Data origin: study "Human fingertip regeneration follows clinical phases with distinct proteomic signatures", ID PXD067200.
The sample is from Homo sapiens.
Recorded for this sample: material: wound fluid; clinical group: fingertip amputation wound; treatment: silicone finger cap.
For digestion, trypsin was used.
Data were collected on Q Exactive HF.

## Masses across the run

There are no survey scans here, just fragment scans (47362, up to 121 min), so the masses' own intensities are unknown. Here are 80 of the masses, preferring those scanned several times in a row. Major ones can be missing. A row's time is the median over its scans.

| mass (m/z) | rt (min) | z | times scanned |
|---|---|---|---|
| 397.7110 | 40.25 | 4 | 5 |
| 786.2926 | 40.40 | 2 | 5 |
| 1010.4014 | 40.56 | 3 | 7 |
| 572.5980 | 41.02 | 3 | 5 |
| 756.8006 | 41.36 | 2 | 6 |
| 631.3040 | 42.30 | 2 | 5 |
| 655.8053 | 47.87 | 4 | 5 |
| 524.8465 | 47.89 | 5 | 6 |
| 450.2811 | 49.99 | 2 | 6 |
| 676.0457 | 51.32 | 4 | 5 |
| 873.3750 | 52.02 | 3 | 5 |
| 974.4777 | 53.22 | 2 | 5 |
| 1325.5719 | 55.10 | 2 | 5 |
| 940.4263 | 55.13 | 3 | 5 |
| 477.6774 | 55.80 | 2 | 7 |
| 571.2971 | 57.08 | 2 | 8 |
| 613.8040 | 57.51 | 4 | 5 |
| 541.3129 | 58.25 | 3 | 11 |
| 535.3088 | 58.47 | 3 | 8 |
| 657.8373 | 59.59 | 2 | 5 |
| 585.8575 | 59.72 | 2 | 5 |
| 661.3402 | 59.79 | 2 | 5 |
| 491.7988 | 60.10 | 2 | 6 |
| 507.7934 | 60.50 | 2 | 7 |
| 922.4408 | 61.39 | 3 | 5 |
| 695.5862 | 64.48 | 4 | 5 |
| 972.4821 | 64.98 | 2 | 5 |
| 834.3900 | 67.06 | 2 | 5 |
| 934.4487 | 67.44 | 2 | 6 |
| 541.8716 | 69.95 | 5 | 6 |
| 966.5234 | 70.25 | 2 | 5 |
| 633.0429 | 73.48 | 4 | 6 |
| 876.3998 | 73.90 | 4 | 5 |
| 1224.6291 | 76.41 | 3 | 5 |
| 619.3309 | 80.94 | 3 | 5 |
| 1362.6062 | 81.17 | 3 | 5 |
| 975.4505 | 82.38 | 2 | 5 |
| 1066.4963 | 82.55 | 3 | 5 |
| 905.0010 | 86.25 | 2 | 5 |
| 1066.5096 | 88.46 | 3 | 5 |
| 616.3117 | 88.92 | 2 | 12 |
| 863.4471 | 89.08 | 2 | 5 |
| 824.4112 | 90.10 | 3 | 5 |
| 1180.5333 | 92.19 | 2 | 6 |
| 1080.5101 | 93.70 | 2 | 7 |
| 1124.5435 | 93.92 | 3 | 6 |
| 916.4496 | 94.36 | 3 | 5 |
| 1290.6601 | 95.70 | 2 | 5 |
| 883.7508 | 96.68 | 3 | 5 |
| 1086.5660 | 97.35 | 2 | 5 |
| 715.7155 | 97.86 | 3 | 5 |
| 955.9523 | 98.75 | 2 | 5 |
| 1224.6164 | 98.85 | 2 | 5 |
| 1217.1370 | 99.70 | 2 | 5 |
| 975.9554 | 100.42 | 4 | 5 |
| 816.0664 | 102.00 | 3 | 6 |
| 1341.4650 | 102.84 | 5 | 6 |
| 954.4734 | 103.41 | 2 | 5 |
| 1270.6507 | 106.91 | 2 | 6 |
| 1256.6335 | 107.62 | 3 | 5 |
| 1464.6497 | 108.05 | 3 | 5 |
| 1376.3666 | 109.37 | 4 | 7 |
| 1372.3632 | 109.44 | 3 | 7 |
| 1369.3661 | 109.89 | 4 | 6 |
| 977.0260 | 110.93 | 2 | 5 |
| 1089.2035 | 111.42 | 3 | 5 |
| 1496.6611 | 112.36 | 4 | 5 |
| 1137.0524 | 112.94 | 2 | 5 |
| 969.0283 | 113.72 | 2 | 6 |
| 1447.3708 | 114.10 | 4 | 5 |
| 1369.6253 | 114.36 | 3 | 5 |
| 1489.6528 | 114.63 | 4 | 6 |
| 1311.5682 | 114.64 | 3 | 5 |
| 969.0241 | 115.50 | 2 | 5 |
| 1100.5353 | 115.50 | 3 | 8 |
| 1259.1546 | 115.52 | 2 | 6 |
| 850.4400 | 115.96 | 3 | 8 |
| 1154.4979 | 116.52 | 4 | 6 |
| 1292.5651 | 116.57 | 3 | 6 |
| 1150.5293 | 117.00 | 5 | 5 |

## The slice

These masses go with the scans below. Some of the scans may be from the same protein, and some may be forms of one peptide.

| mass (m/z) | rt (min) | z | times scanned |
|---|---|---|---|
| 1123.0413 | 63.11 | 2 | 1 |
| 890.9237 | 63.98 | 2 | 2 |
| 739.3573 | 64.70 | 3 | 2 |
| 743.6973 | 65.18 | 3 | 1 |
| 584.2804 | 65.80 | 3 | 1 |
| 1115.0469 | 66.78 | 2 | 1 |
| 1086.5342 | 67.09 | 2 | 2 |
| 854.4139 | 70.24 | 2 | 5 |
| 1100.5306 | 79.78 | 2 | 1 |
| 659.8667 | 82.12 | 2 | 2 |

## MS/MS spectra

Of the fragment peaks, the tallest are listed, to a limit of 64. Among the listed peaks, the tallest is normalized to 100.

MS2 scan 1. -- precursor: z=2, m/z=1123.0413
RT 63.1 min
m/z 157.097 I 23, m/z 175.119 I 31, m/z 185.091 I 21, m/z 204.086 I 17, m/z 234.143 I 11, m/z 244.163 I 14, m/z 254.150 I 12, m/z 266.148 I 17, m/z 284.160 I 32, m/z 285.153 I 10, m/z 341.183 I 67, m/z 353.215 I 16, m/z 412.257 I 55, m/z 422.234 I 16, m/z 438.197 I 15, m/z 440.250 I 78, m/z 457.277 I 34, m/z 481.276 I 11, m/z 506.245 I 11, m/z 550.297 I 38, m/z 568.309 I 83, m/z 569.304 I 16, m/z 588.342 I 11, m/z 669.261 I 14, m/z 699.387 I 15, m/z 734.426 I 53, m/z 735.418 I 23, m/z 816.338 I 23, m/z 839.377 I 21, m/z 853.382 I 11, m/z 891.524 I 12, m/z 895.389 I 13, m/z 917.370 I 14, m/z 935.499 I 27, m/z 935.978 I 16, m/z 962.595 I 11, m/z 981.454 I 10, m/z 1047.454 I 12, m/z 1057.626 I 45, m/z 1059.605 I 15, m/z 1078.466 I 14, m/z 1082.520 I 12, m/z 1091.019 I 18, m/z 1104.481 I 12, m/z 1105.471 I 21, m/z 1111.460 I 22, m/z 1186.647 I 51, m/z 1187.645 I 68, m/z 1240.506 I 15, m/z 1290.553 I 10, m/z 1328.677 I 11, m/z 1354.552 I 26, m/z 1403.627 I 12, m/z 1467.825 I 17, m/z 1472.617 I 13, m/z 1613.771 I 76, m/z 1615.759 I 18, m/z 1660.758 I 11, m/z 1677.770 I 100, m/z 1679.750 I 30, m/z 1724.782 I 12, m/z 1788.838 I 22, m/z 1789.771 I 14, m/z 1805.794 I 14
ID: SPVGVQPILNEH[Carbamidomethyl]TFC[Carbamidomethyl]AGM[Oxidation]SK
ID confidence: 90%
Source protein: Haptoglobin (HP, P00738)
Interpreted peaks: 1677.770 [y14], 568.309 [b6], 440.250 [b5], 1613.771 [y14-CH4SO], 341.183 [b4], 412.257 [a5], 550.297 [b6-H2O], 284.160 [b3], 1354.552 [y11], 157.097 [a2], 816.338 [y7], 1788.838 [y15-NH3], 1111.460 [y9], 839.377 [y14++], 185.091 [b2], 266.148 [b3-H2O], 422.234 [b5-H2O], 353.215 [PVGV internal], 438.197 [y4], 1240.506 [y10], 669.261 [y6], 917.370 [y8], 1403.627 [y12-CH4SO], 891.524 [b9], 254.150 [PVG internal], 481.276 [PVGVQ internal], 1328.677 [b12], 1660.758 [y14-NH3], 234.143 [y2], 853.382 [y8-CH4SO], 981.454 [y17++], 285.153 [GVQ internal], 1290.553 [y11-CH4SO]

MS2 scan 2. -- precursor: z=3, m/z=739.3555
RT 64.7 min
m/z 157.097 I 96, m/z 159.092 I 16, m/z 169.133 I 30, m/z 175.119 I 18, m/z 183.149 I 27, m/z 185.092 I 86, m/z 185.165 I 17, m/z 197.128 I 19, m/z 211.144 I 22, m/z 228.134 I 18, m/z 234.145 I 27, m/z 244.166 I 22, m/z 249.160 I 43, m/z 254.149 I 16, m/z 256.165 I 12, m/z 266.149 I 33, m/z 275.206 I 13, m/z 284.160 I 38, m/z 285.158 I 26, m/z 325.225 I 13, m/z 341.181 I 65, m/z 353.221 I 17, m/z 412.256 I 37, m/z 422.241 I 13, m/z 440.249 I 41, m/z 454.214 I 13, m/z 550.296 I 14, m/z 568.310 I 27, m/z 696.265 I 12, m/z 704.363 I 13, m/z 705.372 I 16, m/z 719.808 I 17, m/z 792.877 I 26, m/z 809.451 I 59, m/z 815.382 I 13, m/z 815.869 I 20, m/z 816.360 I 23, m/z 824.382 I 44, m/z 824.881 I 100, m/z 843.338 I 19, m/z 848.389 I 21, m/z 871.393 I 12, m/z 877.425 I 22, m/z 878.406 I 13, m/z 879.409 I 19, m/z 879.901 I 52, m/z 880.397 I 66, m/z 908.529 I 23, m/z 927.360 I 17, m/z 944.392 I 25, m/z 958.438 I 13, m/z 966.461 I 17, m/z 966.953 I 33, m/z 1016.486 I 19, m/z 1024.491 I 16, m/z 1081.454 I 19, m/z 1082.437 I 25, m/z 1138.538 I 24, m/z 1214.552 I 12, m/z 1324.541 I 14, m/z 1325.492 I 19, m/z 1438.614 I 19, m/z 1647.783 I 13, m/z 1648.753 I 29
ID: SPVGVQPILNEHT[Formyl]FC[Carbamidomethyl]AGM[Oxidation]SK
ID confidence: 30%
Other contenders: none of these (70%)
Source protein: Haptoglobin (HP, P00738), if the peptide is right
Interpreted peaks: 824.881 [y14++], 157.097 [a2], 185.092 [b2], 880.397 [y15-NH3++], 341.181 [b4], 879.901 [y15-H2O++], 440.249 [b5], 284.160 [b3], 412.256 [a5], 966.953 [y17++], 266.149 [b3-H2O], 169.133 [PV-CO internal], 1648.753 [y14], 234.145 [y2], 568.310 [b6], 183.149 [PI-CO internal], 285.158 [GVQ internal], 792.877 [y14-CH4SO++], 1082.437 [y9], 816.360 [y14-NH3++], 211.144 [PI internal], 815.869 [y14-H2O++], 1016.486 [y18++], 1438.614 [y12], 197.128 [PV internal], 228.134 [VQ internal], 353.221 [PVGV internal], 719.808 [y12++], 254.149 [PVG internal], 550.296 [b6-H2O], 958.438 [y17-NH3++], 422.241 [b5-H2O], 256.165 [a3]

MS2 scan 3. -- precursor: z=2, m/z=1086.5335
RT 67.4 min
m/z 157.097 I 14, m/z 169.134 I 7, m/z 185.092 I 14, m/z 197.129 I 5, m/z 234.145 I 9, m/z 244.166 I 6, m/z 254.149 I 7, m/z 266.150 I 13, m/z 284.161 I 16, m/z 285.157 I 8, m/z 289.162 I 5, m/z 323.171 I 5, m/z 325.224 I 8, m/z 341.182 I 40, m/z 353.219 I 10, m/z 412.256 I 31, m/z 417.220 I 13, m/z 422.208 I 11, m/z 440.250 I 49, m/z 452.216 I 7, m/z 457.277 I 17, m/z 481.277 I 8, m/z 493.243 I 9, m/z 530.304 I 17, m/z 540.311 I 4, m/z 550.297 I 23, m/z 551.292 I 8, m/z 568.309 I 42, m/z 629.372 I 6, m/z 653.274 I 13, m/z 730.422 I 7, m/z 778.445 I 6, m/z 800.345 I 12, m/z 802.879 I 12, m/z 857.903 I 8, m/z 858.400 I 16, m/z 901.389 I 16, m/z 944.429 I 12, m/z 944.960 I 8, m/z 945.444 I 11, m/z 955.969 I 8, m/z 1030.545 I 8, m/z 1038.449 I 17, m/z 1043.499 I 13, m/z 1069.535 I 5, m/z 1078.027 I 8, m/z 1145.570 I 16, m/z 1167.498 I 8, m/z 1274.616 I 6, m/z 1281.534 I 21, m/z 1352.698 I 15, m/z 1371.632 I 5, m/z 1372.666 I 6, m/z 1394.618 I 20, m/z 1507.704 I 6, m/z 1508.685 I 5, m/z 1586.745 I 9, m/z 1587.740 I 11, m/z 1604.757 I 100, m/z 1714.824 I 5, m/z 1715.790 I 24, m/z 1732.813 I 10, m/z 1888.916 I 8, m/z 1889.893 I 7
Against scan 1, this peptide measures about 73.02 Da lighter. Recurring here: scan 1's b2, b3, b4, b5, b6 and y2. Shifted by that mass, divided by the ion's charge: scan 1's y9 to 1038.449, y10 to 1167.498, y11 to 1281.534, y14 to 1604.757, y14++ to 802.879.
ID: SPVGVQPILNEHTFC[Carbamidomethyl]AGMSK
ID confidence: 99%
Source protein: Haptoglobin (HP, P00738)
Interpreted peaks: 1604.757 [y14], 440.250 [b5], 568.309 [b6], 341.182 [b4], 412.256 [a5], 1715.790 [y15-NH3], 550.297 [b6-H2O], 1281.534 [y11], 1394.618 [y12], 1038.449 [y9], 858.400 [y15-NH3++], 284.161 [b3], 901.389 [y8], 157.097 [a2], 185.092 [b2], 653.274 [y6], 266.150 [b3-H2O], 800.345 [y7], 802.879 [y14++], 1587.740 [y14-NH3], 422.208 [y4], 1732.813 [y15], 353.219 [PVGV internal], 493.243 [y5], 234.145 [y2], 1586.745 [y14-H2O], 1078.027 [parent-NH3++], 944.960 [y17++], 1167.498 [y10], 857.903 [y15-H2O++], 1888.916 [y17], 481.277 [PVGVQ internal], 285.157 [GVQ internal], 254.149 [PVG internal], 169.134 [PV-CO internal], 778.445 [b8], 1507.704 [y13], 197.129 [PV internal], 323.171 [b4-H2O], 540.311 [a6]

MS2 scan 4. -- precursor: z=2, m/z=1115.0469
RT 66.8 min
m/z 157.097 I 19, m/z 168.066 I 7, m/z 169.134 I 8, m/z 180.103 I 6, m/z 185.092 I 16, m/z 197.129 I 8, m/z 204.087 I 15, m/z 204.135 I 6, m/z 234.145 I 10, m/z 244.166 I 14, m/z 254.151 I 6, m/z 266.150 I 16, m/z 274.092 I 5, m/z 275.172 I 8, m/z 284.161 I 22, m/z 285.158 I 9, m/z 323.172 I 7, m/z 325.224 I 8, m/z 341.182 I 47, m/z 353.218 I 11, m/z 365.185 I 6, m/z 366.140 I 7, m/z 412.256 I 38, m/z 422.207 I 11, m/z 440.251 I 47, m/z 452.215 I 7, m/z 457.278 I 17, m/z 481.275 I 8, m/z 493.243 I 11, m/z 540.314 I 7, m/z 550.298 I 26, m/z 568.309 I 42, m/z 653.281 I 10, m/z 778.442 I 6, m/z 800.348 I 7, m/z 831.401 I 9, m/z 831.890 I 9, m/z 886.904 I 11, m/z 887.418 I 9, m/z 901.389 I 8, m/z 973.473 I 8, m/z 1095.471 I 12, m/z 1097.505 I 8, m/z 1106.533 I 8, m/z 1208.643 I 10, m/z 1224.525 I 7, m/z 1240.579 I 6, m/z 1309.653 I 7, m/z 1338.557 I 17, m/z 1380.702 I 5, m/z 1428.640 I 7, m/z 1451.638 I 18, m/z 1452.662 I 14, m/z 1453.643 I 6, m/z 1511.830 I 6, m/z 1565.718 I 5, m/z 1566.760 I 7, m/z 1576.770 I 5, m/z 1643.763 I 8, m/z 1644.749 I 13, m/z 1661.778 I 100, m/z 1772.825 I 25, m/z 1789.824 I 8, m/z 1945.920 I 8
Against scan 3, this peptide measures about 57.03 Da heavier. Recurring here: scan 3's b6, b8, y2, y4, y5, y6, y7 and y8. Shifted by that mass: scan 3's y9 to 1095.471, y10 to 1224.525, y11 to 1338.557, y12 to 1451.638, y14 to 1661.778.
ID: SPVGVQPILNEH[Carbamidomethyl]TFC[Carbamidomethyl]AGMSK
ID confidence: 90%
Source protein: Haptoglobin (HP, P00738)
Interpreted peaks: 1661.778 [y14], 440.251 [b5], 341.182 [b4], 568.309 [b6], 412.256 [a5], 550.298 [b6-H2O], 1772.825 [y15-NH3], 284.161 [b3], 157.097 [a2], 1451.638 [y12], 1338.557 [y11], 266.150 [b3-H2O], 185.092 [b2], 1644.749 [y14-NH3], 1095.471 [y9], 886.904 [y15-NH3++], 353.218 [PVGV internal], 422.207 [y4], 493.243 [y5], 653.281 [y6], 234.145 [y2], 831.401 [y14++], 285.158 [GVQ internal], 1106.533 [parent-NH3++], 1789.824 [y15], 901.389 [y8], 973.473 [y17++], 481.275 [PVGVQ internal], 1643.763 [y14-H2O], 169.134 [PV-CO internal], 197.129 [PV internal], 1945.920 [y17], 800.348 [y7], 540.314 [a6], 323.172 [b4-H2O], 1224.525 [y10], 778.442 [b8], 254.151 [PVG internal], 365.185 [y3]

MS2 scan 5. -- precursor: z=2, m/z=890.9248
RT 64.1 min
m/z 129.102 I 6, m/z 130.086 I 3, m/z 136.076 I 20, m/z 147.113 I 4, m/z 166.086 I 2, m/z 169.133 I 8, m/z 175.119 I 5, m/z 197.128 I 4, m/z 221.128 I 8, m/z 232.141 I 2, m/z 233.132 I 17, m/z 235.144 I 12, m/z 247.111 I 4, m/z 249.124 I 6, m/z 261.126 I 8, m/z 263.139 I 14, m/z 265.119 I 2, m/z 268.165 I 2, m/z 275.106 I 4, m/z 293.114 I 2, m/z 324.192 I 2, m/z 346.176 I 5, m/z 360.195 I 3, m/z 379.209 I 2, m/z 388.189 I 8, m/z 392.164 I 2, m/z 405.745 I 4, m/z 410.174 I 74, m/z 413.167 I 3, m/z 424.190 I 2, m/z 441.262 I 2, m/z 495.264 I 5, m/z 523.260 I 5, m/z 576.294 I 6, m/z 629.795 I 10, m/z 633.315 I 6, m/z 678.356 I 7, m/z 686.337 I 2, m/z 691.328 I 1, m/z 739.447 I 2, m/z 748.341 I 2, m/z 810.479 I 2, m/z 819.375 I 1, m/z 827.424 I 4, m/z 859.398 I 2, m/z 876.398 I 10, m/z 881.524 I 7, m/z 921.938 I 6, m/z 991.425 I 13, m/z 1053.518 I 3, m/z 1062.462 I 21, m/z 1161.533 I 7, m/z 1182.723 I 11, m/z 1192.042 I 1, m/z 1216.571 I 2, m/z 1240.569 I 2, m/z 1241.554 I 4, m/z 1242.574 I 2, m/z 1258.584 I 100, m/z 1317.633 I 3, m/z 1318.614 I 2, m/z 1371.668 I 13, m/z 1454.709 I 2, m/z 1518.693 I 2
ID: YVM[Oxidation]LPVADQD[Carbamidomethyl]QC[Carbamidomethyl]IR
ID confidence: 65%
Other contenders: YVM[Oxidation]LPVAD[Carbamidomethyl]QDQC[Carbamidomethyl]IR (5%); none of these (30%)
These differ only in where the modification sits.
Source protein: Haptoglobin (HP, P00738), if the peptide is right
Interpreted peaks (best match): 1258.584 [y10], 410.174 [b3], 1062.462 [y8], 136.076 [imm. Y], 233.132 [M[Oxidation]L-CO internal], 263.139 [b2], 1371.668 [y11], 991.425 [y7], 235.144 [a2], 629.795 [y10++], 876.398 [y6], 169.133 [PV-CO internal], 261.126 [M[Oxidation]L internal], 1161.533 [y9], 576.294 [y4], 346.176 [b3-CH4SO], 523.260 [b4], 175.119 [y1], 495.264 [a4], 247.111 [VM[Oxidation] internal], 197.128 [PV internal], 1241.554 [y10-NH3], 360.195 [VM[Oxidation]L internal], 1454.709 [y12-CH4SO], 748.341 [y5], 1518.693 [y12], 1240.569 [y10-H2O], 268.165 [PVA internal], 686.337 [y11++], 392.164 [b3-H2O]

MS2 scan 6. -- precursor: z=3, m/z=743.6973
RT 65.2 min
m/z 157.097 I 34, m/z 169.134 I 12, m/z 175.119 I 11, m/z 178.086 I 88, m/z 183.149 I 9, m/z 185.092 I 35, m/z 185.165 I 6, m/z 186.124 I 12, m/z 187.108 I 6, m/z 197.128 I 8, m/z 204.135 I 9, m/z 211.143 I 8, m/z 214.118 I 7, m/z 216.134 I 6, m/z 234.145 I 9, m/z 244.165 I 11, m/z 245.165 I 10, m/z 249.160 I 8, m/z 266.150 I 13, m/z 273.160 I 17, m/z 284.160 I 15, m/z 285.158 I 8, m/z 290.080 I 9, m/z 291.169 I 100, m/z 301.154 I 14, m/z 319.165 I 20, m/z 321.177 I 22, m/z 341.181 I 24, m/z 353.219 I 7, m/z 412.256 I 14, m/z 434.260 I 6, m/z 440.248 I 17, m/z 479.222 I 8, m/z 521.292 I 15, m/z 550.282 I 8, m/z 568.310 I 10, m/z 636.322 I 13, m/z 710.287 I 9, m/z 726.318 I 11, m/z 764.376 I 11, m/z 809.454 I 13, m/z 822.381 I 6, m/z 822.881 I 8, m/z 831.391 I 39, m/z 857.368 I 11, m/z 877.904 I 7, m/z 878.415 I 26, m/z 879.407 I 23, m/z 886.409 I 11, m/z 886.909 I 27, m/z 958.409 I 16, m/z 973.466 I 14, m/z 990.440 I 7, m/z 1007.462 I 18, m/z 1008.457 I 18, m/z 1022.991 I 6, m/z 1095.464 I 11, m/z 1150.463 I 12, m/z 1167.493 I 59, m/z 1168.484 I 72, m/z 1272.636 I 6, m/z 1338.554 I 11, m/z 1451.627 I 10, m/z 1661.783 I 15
Same neutral mass as scan 4, at another charge, but 2 min earlier. A modification may sit on another residue here, which would move the fragments between the two sites. Shared peaks include scan 4's b5, b6, y9, y11, y12, y14, y14++ and y17++.
ID: SPVGVQPILNEHTFC[Carbamidomethyl]AGMSK[Carbamidomethyl]
ID confidence: 70%
Other contenders: SPVGVQPILNEHTFC[Carbamidomethyl]AGM[Carbamidomethyl]SK (5%); none of these (25%)
These differ only in where the modification sits.
Source protein: Haptoglobin (HP, P00738), if the peptide is right
Interpreted peaks (best match): 291.169 [y2], 831.391 [y14++], 185.092 [b2], 157.097 [a2], 886.909 [y15-NH3++], 341.181 [b4], 440.248 [b5], 273.160 [y2-H2O], 958.409 [y8], 284.160 [b3], 1661.783 [y14], 412.256 [a5], 973.466 [y17++], 266.150 [b3-H2O], 169.134 [PV-CO internal], 186.124 [y1-H2O], 726.318 [y12++], 1095.464 [y9], 857.368 [y7], 1338.554 [y11], 886.409 [y15-H2O++], 568.310 [b6], 1451.627 [y12], 204.135 [y1], 183.149 [PI-CO internal], 710.287 [y6], 479.222 [y4], 211.143 [PI internal], 197.128 [PV internal], 822.881 [y14-NH3++], 353.219 [PVGV internal], 1022.991 [y18++], 187.108 [y1-NH3], 822.381 [y14-H2O++]

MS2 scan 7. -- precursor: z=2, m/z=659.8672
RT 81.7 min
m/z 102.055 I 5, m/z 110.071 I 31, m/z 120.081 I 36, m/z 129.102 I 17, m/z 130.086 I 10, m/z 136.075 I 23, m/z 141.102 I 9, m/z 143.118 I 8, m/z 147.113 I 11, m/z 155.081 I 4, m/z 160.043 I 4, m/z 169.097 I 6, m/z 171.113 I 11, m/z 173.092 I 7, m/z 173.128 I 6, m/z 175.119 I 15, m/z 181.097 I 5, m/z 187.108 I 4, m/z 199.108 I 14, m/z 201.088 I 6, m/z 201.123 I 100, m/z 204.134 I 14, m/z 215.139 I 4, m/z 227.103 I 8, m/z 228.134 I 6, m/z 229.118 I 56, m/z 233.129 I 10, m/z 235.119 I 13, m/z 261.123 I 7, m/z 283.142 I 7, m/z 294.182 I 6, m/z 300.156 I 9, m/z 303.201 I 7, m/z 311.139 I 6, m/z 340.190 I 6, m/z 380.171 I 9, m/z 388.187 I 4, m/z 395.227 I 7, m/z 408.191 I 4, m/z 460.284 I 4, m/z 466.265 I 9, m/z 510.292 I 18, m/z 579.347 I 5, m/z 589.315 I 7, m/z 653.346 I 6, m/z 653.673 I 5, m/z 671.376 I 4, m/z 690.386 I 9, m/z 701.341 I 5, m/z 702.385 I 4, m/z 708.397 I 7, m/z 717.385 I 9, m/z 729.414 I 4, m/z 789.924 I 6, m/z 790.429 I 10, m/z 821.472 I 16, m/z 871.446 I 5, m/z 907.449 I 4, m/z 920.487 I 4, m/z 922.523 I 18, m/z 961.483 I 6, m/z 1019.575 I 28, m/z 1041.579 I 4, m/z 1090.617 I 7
ID: DIAPTLT[Formyl]LYVGK
ID confidence: 90%
Source protein: Haptoglobin (HP, P00738) (or a close relative)
Interpreted peaks: 201.123 [a2], 229.118 [b2], 1019.575 [y9], 136.075 [imm. Y], 922.523 [y8], 510.292 [y9++], 129.102 [y1-H2O], 821.472 [y7], 199.108 [PT internal], 204.134 [y2], 147.113 [y1], 171.113 [PT-CO internal], 130.086 [y1-NH3], 141.102 [AP-CO internal], 690.386 [y6-H2O], 300.156 [b3], 466.265 [y4], 717.385 [PTLT[Formyl]LY internal], 303.201 [y3], 1090.617 [y10], 708.397 [y6], 169.097 [AP internal], 181.097 [PT-H2O internal], 579.347 [y5], 187.108 [y2-NH3], 215.139 [TL internal]

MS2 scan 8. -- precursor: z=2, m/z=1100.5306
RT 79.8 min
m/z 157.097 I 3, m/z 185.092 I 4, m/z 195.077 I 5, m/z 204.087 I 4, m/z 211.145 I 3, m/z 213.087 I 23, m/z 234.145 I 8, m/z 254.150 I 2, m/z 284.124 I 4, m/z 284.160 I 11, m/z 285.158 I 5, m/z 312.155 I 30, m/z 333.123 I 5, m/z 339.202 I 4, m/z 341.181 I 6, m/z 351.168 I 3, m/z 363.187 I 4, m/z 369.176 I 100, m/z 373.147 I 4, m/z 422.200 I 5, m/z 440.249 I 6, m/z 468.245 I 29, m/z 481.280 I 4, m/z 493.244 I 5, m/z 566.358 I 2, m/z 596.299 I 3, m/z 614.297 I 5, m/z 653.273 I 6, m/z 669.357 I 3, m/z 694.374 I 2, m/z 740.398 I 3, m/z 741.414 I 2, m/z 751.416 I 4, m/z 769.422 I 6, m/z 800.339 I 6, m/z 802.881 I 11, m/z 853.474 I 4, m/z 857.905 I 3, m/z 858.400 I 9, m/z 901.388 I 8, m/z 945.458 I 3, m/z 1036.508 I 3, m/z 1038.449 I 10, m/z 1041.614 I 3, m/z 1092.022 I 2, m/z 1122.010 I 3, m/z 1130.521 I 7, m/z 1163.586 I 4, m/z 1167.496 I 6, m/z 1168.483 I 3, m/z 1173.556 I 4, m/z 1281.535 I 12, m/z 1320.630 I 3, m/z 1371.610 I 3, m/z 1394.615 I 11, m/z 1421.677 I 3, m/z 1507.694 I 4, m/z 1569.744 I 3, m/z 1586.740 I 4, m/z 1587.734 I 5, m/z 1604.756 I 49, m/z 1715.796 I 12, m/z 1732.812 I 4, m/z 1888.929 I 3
Against scan 3, this peptide measures about 27.99 Da heavier. The peaks in common include scan 3's y9, y10, y11, y12, y13, y14, y14++ and y15. Moved by the same mass: scan 3's b2 to 213.087, b3 to 312.155, b4 to 369.176, b5 to 468.245, b6 to 596.299.
ID: [Formyl]-SPVGVQPILNEHTFC[Carbamidomethyl]AGMSK
ID confidence: 80%
Other contenders: S[Formyl]PVGVQPILNEHTFC[Carbamidomethyl]AGMSK (10%)
These differ only in where the modification sits.
Source protein: Haptoglobin (HP, P00738)
Interpreted peaks (best match): 369.176 [b4], 1604.756 [y14], 312.155 [b3], 468.245 [b5], 213.087 [b2], 1715.796 [y15-NH3], 1281.535 [y11], 802.881 [y14++], 1394.615 [y12], 284.160 [a3], 1038.449 [y9], 858.400 [y15-NH3++], 901.388 [y8], 234.145 [y2], 800.339 [y7], 341.181 [a4], 1167.496 [y10], 440.249 [a5], 653.273 [y6], 493.244 [y5], 1587.734 [y14-NH3], 285.158 [GVQ internal], 195.077 [b2-H2O], 1732.812 [y15], 185.092 [a2], 1507.694 [y13], 1586.740 [y14-H2O], 481.280 [PVGVQ internal], 339.202 [QPI internal], 157.097 [VG internal], 857.905 [y15-H2O++], 351.168 [b4-H2O], 211.145 [PI internal], 596.299 [b6], 1092.022 [parent-NH3++], 254.150 [PVG internal]

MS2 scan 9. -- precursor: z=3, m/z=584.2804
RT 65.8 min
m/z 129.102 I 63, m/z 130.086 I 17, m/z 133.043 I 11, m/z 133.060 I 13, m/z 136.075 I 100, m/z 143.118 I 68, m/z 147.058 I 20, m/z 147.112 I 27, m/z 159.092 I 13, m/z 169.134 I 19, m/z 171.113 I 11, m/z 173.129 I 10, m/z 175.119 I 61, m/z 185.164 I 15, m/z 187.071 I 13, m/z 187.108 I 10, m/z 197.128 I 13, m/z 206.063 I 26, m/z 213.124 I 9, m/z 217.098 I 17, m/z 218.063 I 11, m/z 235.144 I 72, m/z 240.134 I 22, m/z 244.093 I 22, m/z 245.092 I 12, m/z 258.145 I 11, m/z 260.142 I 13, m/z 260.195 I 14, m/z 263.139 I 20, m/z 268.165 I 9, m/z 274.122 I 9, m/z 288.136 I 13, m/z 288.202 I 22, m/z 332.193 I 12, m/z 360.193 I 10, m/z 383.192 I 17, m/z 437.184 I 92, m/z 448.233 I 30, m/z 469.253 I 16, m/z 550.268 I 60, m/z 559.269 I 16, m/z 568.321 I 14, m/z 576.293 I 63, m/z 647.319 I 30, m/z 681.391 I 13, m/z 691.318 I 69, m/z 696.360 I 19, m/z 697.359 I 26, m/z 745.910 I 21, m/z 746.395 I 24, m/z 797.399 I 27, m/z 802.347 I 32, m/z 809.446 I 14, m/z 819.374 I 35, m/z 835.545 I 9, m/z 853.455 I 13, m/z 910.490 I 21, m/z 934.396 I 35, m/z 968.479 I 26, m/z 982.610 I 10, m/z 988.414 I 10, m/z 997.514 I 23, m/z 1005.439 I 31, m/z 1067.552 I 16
ID: [Carbamyl]-YVMLPVADQDQC[Carbamidomethyl]IR
ID confidence: 75%
Other contenders: none of these (25%)
Source protein: Haptoglobin (HP, P00738), if the peptide is right
Interpreted peaks: 136.075 [imm. Y], 437.184 [b3], 691.318 [y5], 143.118 [VA-CO internal], 576.293 [y4], 175.119 [y1], 550.268 [b4], 819.374 [y6], 934.396 [y7], 802.347 [y6-NH3], 1005.439 [y8], 448.233 [y3], 647.319 [b5], 746.395 [b6], 288.202 [y2], 244.093 [DQ internal], 169.134 [PV-CO internal], 383.192 [PVAD internal], 559.269 [y4-NH3], 288.136 [b2-H2O], 187.071 [AD internal], 197.128 [PV internal], 133.043 [imm. C(cam)], 171.113 [VA internal], 988.414 [y8-NH3], 268.165 [PVA internal], 274.122 [C[Carbamidomethyl]I internal]

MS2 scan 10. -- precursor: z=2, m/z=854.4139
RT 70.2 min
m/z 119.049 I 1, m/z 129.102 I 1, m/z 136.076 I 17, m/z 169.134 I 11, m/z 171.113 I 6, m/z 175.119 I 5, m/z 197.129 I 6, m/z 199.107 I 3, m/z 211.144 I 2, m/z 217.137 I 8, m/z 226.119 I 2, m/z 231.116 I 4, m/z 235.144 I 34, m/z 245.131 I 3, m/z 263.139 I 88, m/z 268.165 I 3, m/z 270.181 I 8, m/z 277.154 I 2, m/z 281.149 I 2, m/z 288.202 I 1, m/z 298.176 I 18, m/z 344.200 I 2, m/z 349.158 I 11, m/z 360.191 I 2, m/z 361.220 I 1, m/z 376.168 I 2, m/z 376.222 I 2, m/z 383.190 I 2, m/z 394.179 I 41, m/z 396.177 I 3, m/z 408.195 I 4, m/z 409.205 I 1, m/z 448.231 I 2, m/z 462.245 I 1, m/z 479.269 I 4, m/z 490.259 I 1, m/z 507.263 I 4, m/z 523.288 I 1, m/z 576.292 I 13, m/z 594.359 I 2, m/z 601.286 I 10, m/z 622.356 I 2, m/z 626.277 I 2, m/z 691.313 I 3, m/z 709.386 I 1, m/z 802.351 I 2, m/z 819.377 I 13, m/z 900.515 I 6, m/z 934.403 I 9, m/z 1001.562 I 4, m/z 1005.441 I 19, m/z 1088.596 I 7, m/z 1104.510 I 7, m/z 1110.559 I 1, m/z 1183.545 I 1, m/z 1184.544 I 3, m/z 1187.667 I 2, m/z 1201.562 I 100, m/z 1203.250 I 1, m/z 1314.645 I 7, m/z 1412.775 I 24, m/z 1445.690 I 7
ID: YVMLPVADQDQC[Carbamidomethyl]IR
ID confidence: 99%
Source protein: Haptoglobin (HP, P00738)
Interpreted peaks: 1201.562 [y10], 263.139 [b2], 394.179 [b3], 235.144 [a2], 1005.441 [y8], 136.076 [imm. Y], 819.377 [y6], 576.292 [y4], 169.134 [PV-CO internal], 601.286 [y10++], 934.403 [y7], 1104.510 [y9], 1445.690 [y12], 1314.645 [y11], 197.129 [PV internal], 171.113 [VA internal], 175.119 [y1], 507.263 [b4], 479.269 [a4], 231.116 [VM internal], 1184.544 [y10-NH3], 245.131 [b2-H2O], 268.165 [PVA internal], 691.313 [y5], 448.231 [y3], 383.190 [PVAD internal], 344.200 [VML internal], 211.144 [LP internal], 376.168 [b3-H2O], 626.277 [PVADQD internal], 802.351 [y6-NH3], 1183.545 [y10-H2O], 288.202 [y2]

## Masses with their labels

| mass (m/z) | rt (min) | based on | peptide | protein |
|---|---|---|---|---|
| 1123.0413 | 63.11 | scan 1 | SPVGVQPILNEH[Carbamidomethyl]TFC[Carbamidomethyl]AGM[Oxidation]SK | HP |
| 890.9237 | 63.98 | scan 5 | YVM[Oxidation]LPVADQD[Carbamidomethyl]QC[Carbamidomethyl]IR (uncertain) | HP, if the peptide is right |
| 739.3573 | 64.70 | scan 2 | SPVGVQPILNEHT[Formyl]FC[Carbamidomethyl]AGM[Oxidation]SK (only a guess) | HP, if the peptide is right |
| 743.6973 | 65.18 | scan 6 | SPVGVQPILNEHTFC[Carbamidomethyl]AGMSK[Carbamidomethyl] (uncertain) | HP, if the peptide is right |
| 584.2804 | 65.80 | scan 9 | [Carbamyl]-YVMLPVADQDQC[Carbamidomethyl]IR (uncertain) | HP, if the peptide is right |
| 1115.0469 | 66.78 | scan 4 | SPVGVQPILNEH[Carbamidomethyl]TFC[Carbamidomethyl]AGMSK | HP |
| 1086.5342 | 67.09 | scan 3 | SPVGVQPILNEHTFC[Carbamidomethyl]AGMSK | HP |
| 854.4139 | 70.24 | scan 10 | YVMLPVADQDQC[Carbamidomethyl]IR | HP |
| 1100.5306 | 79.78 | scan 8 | [Formyl]-SPVGVQPILNEHTFC[Carbamidomethyl]AGMSK (site uncertain) | HP |
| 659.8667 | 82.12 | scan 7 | DIAPTLT[Formyl]LYVGK | HP (or a close relative) |

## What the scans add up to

- Scans 1, 3, 4, 7, 8 and 10: 3 peptides of Haptoglobin (HP, P00738). These scans cover residues 216-227, 298-311 and 326-345 of its 406 residues. 1 of the peptides could also come from a close relative. Scans 2, 5, 6 and 9 may belong here too.